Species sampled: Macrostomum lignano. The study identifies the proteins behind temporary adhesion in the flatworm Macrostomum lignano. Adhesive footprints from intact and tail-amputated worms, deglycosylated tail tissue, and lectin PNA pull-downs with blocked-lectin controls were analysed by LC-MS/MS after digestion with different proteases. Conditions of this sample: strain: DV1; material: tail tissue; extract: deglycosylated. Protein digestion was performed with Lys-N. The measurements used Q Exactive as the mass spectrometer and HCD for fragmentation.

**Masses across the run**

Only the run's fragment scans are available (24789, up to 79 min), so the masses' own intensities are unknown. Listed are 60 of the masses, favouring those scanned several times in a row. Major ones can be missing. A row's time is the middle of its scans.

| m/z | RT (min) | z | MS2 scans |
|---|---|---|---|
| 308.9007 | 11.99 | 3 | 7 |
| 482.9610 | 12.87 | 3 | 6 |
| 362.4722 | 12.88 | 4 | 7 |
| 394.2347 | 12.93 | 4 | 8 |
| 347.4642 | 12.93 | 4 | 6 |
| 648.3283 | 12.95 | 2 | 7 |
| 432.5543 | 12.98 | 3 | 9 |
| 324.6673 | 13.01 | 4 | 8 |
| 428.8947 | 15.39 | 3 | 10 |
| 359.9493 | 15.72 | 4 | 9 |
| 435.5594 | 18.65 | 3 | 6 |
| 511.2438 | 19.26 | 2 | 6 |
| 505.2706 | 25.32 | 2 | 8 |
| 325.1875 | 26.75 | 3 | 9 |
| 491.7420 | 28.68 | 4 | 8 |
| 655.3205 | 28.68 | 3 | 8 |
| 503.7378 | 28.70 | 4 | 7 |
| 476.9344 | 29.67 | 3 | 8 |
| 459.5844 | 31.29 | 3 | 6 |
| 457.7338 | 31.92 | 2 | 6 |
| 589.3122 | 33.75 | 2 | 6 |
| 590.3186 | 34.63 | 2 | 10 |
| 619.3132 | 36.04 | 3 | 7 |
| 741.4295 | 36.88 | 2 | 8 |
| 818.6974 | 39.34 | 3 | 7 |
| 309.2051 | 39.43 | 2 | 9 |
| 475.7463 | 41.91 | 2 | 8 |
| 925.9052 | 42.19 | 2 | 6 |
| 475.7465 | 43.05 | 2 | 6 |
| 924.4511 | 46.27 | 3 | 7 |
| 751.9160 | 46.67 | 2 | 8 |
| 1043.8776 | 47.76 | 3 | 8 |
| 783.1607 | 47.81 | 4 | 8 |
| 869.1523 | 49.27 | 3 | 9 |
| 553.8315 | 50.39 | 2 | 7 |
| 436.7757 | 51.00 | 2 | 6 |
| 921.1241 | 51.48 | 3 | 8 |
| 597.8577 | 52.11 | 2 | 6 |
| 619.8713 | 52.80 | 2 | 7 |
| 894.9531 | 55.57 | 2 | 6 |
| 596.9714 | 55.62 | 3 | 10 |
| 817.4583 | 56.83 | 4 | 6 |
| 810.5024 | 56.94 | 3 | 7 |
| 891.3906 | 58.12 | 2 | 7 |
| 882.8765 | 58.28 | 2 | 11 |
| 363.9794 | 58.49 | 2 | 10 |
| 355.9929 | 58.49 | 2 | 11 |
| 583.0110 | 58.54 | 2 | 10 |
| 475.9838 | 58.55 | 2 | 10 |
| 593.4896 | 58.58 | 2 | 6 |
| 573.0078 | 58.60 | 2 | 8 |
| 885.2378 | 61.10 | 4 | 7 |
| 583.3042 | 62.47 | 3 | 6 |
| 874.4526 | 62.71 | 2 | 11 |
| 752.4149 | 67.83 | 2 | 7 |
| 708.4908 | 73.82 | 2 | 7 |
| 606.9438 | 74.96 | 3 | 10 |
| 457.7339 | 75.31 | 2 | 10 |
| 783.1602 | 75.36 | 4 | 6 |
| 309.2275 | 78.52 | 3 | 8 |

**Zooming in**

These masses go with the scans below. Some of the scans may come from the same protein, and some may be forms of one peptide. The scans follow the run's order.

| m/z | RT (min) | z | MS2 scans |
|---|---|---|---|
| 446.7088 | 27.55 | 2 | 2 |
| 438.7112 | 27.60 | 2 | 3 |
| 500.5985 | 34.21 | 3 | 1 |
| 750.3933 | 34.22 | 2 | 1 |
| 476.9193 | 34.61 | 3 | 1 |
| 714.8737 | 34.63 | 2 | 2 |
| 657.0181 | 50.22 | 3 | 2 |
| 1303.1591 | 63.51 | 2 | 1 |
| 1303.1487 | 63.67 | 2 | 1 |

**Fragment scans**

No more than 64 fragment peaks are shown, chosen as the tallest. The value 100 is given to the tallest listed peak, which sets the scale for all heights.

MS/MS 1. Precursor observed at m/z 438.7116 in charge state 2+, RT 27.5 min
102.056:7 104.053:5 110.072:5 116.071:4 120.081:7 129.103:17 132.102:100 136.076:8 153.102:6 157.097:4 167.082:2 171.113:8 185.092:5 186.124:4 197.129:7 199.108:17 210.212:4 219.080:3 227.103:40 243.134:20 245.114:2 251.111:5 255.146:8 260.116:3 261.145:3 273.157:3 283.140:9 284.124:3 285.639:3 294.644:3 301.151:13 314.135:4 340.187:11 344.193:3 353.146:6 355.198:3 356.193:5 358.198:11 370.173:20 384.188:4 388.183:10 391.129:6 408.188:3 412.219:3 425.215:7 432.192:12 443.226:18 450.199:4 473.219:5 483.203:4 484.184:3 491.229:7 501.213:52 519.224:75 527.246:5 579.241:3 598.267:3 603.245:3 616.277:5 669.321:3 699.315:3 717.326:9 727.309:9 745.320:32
What it could be:
1. KGDMSPEL, 99%
Annotation: Imm-E = 102.056; Imm-M = 104.053; y1 = 132.102; internal-SP-CO = 157.097; internal-SP-H2O = 167.082; internal-SP = 185.092; b2 = 186.124; internal-PE-CO = 199.108; internal-MS = 219.080; internal-PE = 227.103; y2-H2O = 243.134; b5-H2O^2+ = 251.111; b5^2+ = 260.116; y2 = 261.145; a3 = 273.157; b3-H2O = 283.140; b3-NH3 = 284.124; b3 = 301.151; internal-SPE = 314.135; y3-H2O = 340.187; y3 = 358.198; internal-GDMS = 391.129; b4 = 432.192; a5 = 491.229; b5-H2O = 501.213; b5 = 519.224; b6-H2O = 598.267; b6 = 616.277; a7 = 717.326; b7-H2O = 727.309; b7 = 745.320

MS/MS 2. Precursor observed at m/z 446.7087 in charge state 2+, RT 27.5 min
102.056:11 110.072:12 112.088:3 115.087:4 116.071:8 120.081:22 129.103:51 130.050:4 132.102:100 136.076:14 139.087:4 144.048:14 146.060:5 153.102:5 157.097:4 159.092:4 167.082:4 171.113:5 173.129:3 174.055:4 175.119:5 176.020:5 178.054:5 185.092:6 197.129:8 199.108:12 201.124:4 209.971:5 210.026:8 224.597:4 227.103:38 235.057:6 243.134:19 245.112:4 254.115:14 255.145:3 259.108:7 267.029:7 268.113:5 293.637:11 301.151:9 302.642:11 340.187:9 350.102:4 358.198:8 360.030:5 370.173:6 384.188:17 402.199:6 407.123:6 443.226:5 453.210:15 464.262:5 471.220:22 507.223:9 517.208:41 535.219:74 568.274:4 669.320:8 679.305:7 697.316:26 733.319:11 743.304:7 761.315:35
Compared with scan 1, this peptide measures about 15.99 Da heavier. The peaks in common include scan 1's b3, y1 and y3. Shifted by that mass, divided by the ion's charge: scan 1's b5 to 535.219, b5^2+ to 268.113, b7 to 761.315.
What it could be:
1. KGDM(ox)SPEL, 99%
Annotation: Imm-E = 102.056; y1 = 132.102; b4^2+ = 224.597; y2-H2O = 243.134; b5-H2O^2+ = 259.108; b5^2+ = 268.113; b3 = 301.151; y3-H2O = 340.187; internal-DM(ox)S = 350.102; y3 = 358.198; b4-CH4SO = 384.188; internal-GDM(ox)S = 407.123; b5-CH4SO = 471.220; a5 = 507.223; b5-H2O = 517.208; b5 = 535.219; b6-CH4SO = 568.274; b7-CH4SO = 697.316; a7 = 733.319; b7-H2O = 743.304; b7 = 761.315

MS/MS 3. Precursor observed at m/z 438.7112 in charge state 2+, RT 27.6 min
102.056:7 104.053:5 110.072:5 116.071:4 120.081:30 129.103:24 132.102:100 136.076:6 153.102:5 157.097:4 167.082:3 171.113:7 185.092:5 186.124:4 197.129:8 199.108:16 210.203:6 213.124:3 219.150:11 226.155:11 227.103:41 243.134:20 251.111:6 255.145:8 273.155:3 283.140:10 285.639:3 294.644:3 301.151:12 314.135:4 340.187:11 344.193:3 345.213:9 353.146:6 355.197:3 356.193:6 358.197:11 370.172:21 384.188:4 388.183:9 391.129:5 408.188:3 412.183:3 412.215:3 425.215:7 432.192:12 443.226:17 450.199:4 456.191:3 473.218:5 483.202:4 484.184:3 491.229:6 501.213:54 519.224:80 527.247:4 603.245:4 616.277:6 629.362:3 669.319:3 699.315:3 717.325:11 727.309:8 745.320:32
Same precursor as scan 1 and at about the same time. Shared peaks include that scan's b2, b3, b4, b5, b6, b7, y1 and y3.
What it could be:
1. KGDMSPEL, 99%
Annotation: Imm-E = 102.056; Imm-M = 104.053; y1 = 132.102; internal-SP-CO = 157.097; internal-SP-H2O = 167.082; internal-SP = 185.092; b2 = 186.124; internal-PE-CO = 199.108; internal-PE = 227.103; y2-H2O = 243.134; b5-H2O^2+ = 251.111; a3 = 273.155; b3-H2O = 283.140; b3 = 301.151; internal-SPE = 314.135; y3-H2O = 340.187; y3 = 358.197; internal-GDMS = 391.129; b4 = 432.192; a5 = 491.229; b5-H2O = 501.213; b5 = 519.224; b6 = 616.277; a7 = 717.325; b7-H2O = 727.309; b7 = 745.320

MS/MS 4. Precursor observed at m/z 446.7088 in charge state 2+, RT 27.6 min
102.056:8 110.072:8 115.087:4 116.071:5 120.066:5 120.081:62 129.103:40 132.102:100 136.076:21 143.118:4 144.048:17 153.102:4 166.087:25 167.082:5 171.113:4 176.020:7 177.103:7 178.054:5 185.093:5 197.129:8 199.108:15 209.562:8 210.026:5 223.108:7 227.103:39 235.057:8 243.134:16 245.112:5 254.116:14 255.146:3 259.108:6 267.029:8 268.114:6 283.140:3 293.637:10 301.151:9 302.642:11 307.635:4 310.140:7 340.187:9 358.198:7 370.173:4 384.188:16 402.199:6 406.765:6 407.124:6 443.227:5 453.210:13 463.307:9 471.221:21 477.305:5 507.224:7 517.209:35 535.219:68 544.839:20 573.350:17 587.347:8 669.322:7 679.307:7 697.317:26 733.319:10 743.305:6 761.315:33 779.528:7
The same precursor as scan 2 and at about the same time. Recurring here: scan 2's b3, b5, b5^2+, b7, y1 and y3.
What it could be:
1. KGDM(ox)SPEL, 90%
Annotation: Imm-E = 102.056; y1 = 132.102; y2-H2O = 243.134; b5-H2O^2+ = 259.108; b5^2+ = 268.114; b3-H2O = 283.140; b3 = 301.151; b6-H2O^2+ = 307.635; y3-H2O = 340.187; y3 = 358.198; b4-CH4SO = 384.188; internal-GDM(ox)S = 407.124; b5-CH4SO = 471.221; a5 = 507.224; b5-H2O = 517.209; b5 = 535.219; b7-CH4SO = 697.317; a7 = 733.319; b7-H2O = 743.305; b7 = 761.315

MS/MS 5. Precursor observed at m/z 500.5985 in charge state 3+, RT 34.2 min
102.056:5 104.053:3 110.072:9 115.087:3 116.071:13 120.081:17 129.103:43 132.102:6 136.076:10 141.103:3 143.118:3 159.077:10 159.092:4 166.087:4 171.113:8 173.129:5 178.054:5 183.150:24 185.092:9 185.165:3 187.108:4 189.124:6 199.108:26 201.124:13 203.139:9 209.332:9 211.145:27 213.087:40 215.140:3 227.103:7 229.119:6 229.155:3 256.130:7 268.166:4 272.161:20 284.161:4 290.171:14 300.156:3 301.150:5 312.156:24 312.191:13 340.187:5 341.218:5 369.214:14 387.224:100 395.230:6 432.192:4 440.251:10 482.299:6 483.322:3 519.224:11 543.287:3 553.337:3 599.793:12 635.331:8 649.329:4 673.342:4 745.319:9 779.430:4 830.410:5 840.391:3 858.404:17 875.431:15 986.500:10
Relative to scan 1, this peptide measures about 623.37 Da heavier. Recurring here: scan 1's b3, b4, b5 and b7.
What it could be:
1. KGDMSPELKPDVLA, 90%
Annotation: Imm-E = 102.056; Imm-M = 104.053; y2 = 203.139; b3 = 301.150; b4 = 432.192; b5 = 519.224; b11^2+ = 599.793; b12^2+ = 649.329; b7 = 745.319; a8 = 830.410; b8-H2O = 840.391; b8 = 858.404; b9 = 986.500

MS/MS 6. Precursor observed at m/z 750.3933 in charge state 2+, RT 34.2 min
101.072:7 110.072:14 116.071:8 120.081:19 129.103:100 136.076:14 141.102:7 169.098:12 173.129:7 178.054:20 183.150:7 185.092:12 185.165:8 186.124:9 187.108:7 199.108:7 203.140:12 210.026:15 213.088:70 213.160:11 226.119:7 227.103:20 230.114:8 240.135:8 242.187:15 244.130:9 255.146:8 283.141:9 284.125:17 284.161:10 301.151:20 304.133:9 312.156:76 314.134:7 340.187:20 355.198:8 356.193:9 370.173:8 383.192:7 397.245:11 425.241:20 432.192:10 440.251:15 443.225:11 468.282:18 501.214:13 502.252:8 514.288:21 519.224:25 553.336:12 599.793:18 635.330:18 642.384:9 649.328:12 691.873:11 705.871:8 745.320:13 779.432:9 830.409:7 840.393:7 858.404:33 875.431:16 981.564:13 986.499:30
Same neutral mass as scan 5, at another charge and at about the same time. Recurring here: that scan's b4, b5, b7, b8, b9, b11^2+, b12^2+ and y2.
What it could be:
1. KGDMSPELKPDVLA, 99%
Annotation: b2-NH3 = 169.098; b2 = 186.124; y2 = 203.140; b3-H2O = 283.141; b3-NH3 = 284.125; b3 = 301.151; internal-PDV = 312.156; internal-SPE = 314.134; internal-PEL = 340.187; internal-PDVL = 425.241; b4 = 432.192; internal-KPDV = 440.251; internal-PELK = 468.282; b5-H2O = 501.214; y5 = 514.288; b5 = 519.224; b11^2+ = 599.793; y6 = 642.384; b12^2+ = 649.328; b13^2+ = 705.871; b7 = 745.320; a8 = 830.409; b8-H2O = 840.393; b8 = 858.404; y9 = 981.564; b9 = 986.499

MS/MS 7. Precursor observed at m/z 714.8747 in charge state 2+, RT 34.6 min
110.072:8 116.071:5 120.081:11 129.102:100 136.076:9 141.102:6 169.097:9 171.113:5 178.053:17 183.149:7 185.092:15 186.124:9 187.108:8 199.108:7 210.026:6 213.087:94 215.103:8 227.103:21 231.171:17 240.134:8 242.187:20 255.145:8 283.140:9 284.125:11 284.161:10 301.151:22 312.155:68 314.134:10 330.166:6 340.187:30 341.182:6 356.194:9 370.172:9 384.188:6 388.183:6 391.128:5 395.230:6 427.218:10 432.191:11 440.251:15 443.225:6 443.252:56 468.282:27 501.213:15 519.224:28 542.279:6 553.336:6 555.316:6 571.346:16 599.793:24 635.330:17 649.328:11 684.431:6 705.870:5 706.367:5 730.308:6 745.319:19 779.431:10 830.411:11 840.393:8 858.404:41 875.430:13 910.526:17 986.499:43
Against scan 6, this peptide measures about 71.04 Da lighter. Shared peaks include scan 6's b3, b4, b5, b7, b8, b9, b11^2+ and b12^2+. Shifted by that mass: scan 6's y5 to 443.252 (y4 here), y6 to 571.346 (y5 here), y9 to 910.526 (y8 here).
What it could be:
1. KGDMSPELKPDVL, 99%
Annotation: b2-NH3 = 169.097; b2 = 186.124; y2 = 231.171; b3-H2O = 283.140; b3-NH3 = 284.125; b3 = 301.151; internal-PDV = 312.155; internal-SPE = 314.134; internal-PEL = 340.187; internal-KPD = 341.182; internal-GDMS = 391.128; internal-SPEL = 427.218; b4 = 432.191; internal-KPDV = 440.251; y4 = 443.252; internal-PELK = 468.282; b5-H2O = 501.213; b5 = 519.224; b10^2+ = 542.279; y5-H2O = 553.336; y5 = 571.346; b11^2+ = 599.793; b12^2+ = 649.328; y6 = 684.431; precursor-H2O^2+ = 705.870; precursor-NH3^2+ = 706.367; b7 = 745.319; a8 = 830.411; b8-H2O = 840.393; b8 = 858.404; y8 = 910.526; b9 = 986.499

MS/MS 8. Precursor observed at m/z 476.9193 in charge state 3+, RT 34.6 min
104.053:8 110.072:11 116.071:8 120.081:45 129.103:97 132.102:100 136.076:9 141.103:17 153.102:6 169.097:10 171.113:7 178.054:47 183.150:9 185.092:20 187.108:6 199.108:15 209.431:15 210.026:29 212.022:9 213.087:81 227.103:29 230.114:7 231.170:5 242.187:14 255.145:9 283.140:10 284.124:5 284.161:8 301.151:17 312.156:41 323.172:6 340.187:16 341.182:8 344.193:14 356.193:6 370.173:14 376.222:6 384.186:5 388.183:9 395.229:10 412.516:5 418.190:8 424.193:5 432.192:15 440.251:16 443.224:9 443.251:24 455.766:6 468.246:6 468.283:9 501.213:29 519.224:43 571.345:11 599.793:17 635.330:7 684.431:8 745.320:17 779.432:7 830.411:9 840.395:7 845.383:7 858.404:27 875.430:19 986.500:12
The same neutral mass as scan 7, at another charge and at about the same time. The peaks in common include that scan's b7, b8, b9, b11^2+, y2, y4, y5 and y6.
What it could be:
1. KGDMSPELKPDVL, 99%
Annotation: Imm-M = 104.053; y1 = 132.102; b2-NH3 = 169.097; y2 = 231.170; b3-H2O = 283.140; b3-NH3 = 284.124; b3 = 301.151; internal-PDV = 312.156; internal-PEL = 340.187; internal-KPD = 341.182; b4 = 432.192; internal-KPDV = 440.251; y4 = 443.251; y8^2+ = 455.766; internal-PELK = 468.283; b5-H2O = 501.213; b5 = 519.224; y5 = 571.345; b11^2+ = 599.793; y6 = 684.431; b7 = 745.320; a8 = 830.411; b8-H2O = 840.395; b8 = 858.404; b9 = 986.500

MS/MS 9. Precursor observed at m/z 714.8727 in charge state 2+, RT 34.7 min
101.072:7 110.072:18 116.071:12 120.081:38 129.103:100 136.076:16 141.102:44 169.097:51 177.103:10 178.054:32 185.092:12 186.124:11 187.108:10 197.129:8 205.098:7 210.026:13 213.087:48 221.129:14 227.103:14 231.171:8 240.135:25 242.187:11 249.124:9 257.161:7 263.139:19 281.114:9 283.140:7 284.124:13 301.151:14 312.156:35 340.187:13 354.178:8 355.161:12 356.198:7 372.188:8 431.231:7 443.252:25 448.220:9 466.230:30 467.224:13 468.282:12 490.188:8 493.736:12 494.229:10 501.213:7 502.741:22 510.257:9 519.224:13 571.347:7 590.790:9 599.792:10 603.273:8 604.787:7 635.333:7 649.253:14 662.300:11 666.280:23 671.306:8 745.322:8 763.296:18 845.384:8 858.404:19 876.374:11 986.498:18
Same precursor as scan 7 and at about the same time. Shared peaks include scan 7's b5, b7, b8, b9, b11^2+, y2, y4 and y5.
What it could be:
1. KGDMSPELKPDVL, 99%
Annotation: b2-NH3 = 169.097; b2 = 186.124; y2 = 231.171; b3-H2O = 283.140; b3-NH3 = 284.124; b3 = 301.151; internal-PDV = 312.156; internal-PEL = 340.187; y4 = 443.252; internal-PELK = 468.282; b5-H2O = 501.213; b5 = 519.224; y5 = 571.347; b11-H2O^2+ = 590.790; b11^2+ = 599.792; b7 = 745.322; b8 = 858.404; b9 = 986.498

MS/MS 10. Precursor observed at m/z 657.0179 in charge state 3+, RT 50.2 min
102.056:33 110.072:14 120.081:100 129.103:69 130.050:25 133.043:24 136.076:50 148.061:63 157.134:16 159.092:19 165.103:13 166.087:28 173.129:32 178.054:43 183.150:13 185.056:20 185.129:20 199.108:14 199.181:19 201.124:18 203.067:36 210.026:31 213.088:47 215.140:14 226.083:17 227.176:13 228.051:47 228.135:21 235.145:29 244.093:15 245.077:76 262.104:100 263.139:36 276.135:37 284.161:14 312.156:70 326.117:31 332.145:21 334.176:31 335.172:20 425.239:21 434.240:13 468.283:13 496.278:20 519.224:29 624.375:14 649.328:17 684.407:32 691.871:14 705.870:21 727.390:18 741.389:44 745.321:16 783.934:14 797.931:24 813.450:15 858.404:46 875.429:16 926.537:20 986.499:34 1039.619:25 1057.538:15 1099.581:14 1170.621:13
Compared with scan 5, the neutral mass is about 469.26 Da heavier. Shared peaks include that scan's b5, b7, b8, b9 and b12^2+.
What it could be:
1. KGDMSPELKPDVLALINE, 99%
Annotation: Imm-E = 102.056; y1-H2O = 130.050; y1 = 148.061; y2-H2O = 244.093; y2-NH3 = 245.077; y2 = 262.104; internal-PDV = 312.156; internal-PDVL = 425.239; internal-PELK = 468.283; internal-PDVLA = 496.278; b5 = 519.224; b12^2+ = 649.328; b13^2+ = 705.870; b14^2+ = 741.389; b7 = 745.321; b15^2+ = 797.931; b8 = 858.404; b9 = 986.499

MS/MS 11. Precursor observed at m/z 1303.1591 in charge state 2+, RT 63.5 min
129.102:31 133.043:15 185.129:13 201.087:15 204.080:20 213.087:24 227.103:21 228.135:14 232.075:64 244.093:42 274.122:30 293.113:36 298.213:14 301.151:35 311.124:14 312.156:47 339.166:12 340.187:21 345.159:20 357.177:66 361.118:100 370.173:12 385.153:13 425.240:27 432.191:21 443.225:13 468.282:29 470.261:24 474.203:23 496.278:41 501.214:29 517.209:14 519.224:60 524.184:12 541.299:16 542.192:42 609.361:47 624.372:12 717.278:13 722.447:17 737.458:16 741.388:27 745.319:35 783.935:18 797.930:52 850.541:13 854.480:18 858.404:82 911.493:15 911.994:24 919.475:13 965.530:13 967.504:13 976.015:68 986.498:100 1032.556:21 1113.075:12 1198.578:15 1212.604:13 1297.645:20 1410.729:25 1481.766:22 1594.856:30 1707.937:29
Relative to scan 10, this peptide measures about 636.27 Da heavier. The peaks in common include that scan's b5, b7, b8, b9, b14^2+ and b15^2+.
What it could be:
1. KGDMSPELKPDVLALINEIC(cam)AEY, 90%
Annotation: Imm-C(cam) = 133.043; internal-LA = 185.129; internal-AE = 201.087; internal-C(cam)A-CO = 204.080; internal-PD = 213.087; internal-PE = 227.103; internal-IN = 228.135; internal-C(cam)A = 232.075; internal-NE = 244.093; internal-IC(cam) = 274.122; y2-H2O = 293.113; internal-LAL = 298.213; b3 = 301.151; y2 = 311.124; internal-PDV = 312.156; internal-INE-H2O = 339.166; internal-PEL = 340.187; internal-IC(cam)A = 345.159; internal-INE = 357.177; internal-C(cam)AE = 361.118; internal-PDVL = 425.240; b4 = 432.191; internal-PELK = 468.282; internal-LINE = 470.261; internal-EIC(cam)A = 474.203; internal-PDVLA = 496.278; b5-H2O = 501.214; internal-NEIC(cam) = 517.209; b5 = 519.224; y4-H2O = 524.184; y4 = 542.192; internal-PDVLAL = 609.361; b14^2+ = 741.388; b7 = 745.319; b15^2+ = 797.930; b16^2+ = 854.480; b8 = 858.404; b17^2+ = 911.493; b17^2+ iso1 = 911.994; b18-NH3^2+ = 967.504; b18^2+ = 976.015; b9 = 986.498; b19^2+ = 1032.556; b11 = 1198.578; b22^2+ = 1212.604; b12 = 1297.645; b13 = 1410.729; b14 = 1481.766; b15 = 1594.856; b16 = 1707.937

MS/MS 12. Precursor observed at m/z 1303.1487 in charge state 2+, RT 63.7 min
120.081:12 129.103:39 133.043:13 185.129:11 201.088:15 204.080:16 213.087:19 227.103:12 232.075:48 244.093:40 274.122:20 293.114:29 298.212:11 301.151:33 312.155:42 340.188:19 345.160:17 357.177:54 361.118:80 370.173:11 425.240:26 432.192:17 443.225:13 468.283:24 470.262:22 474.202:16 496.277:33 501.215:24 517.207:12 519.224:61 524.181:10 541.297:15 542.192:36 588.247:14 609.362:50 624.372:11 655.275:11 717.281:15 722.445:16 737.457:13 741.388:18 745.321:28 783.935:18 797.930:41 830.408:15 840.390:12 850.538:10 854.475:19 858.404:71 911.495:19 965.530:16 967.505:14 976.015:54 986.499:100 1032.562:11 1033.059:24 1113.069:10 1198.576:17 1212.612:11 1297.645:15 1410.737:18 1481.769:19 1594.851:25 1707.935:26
Same precursor as scan 11 and at about the same time. Recurring here: scan 11's b15^2+, b16, b16^2+, b17^2+, b18^2+, b19^2+, b22^2+ and y4.
What it could be:
1. KGDMSPELKPDVLALINEIC(cam)AEY, 99%
Annotation: Imm-C(cam) = 133.043; internal-LA = 185.129; internal-AE = 201.088; internal-C(cam)A-CO = 204.080; internal-PD = 213.087; internal-PE = 227.103; internal-C(cam)A = 232.075; internal-NE = 244.093; internal-IC(cam) = 274.122; y2-H2O = 293.114; internal-LAL = 298.212; b3 = 301.151; internal-PDV = 312.155; internal-PEL = 340.188; internal-IC(cam)A = 345.160; internal-INE = 357.177; internal-C(cam)AE = 361.118; internal-PDVL = 425.240; b4 = 432.192; internal-PELK = 468.283; internal-LINE = 470.262; internal-EIC(cam)A = 474.202; internal-PDVLA = 496.277; b5-H2O = 501.215; internal-NEIC(cam) = 517.207; b5 = 519.224; y4-H2O = 524.181; y4 = 542.192; internal-PDVLAL = 609.362; y5 = 655.275; b14^2+ = 741.388; b7 = 745.321; b15^2+ = 797.930; a8 = 830.408; b8-H2O = 840.390; b16^2+ = 854.475; b8 = 858.404; b17^2+ = 911.495; b18-NH3^2+ = 967.505; b18^2+ = 976.015; b9 = 986.499; b19^2+ = 1032.562; b19^2+ iso1 = 1033.059; b11 = 1198.576; b22^2+ = 1212.612; b12 = 1297.645; b13 = 1410.737; b14 = 1481.769; b15 = 1594.851; b16 = 1707.935

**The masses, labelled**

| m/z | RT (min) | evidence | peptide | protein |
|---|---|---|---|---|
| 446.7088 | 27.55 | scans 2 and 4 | KGDM(ox)SPEL | Dynein light chain (A0A267GS77) |
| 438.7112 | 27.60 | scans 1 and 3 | KGDMSPEL | Dynein light chain (A0A267GS77) |
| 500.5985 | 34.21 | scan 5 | KGDMSPELKPDVLA | Dynein light chain (A0A267GS77) |
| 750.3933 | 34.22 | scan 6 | KGDMSPELKPDVLA | Dynein light chain (A0A267GS77) |
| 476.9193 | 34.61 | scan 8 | KGDMSPELKPDVL | Dynein light chain (A0A267GS77) |
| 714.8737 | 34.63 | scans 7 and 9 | KGDMSPELKPDVL | Dynein light chain (A0A267GS77) |
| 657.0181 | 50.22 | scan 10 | KGDMSPELKPDVLALINE | Dynein light chain (A0A267GS77) |
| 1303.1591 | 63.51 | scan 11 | KGDMSPELKPDVLALINEIC(cam)AEY | Dynein light chain (A0A267GS77) |
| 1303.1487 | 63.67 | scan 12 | KGDMSPELKPDVLALINEIC(cam)AEY | Dynein light chain (A0A267GS77) |

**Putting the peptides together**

- Scans 1, 2, 3, 4, 5, 6, 7, 8, 9, 10, 11 and 12: 5 peptides of Dynein light chain (BOX15_Mlig021901g2, A0A267GS77). These scans cover residues 30-52 of its 110 residues.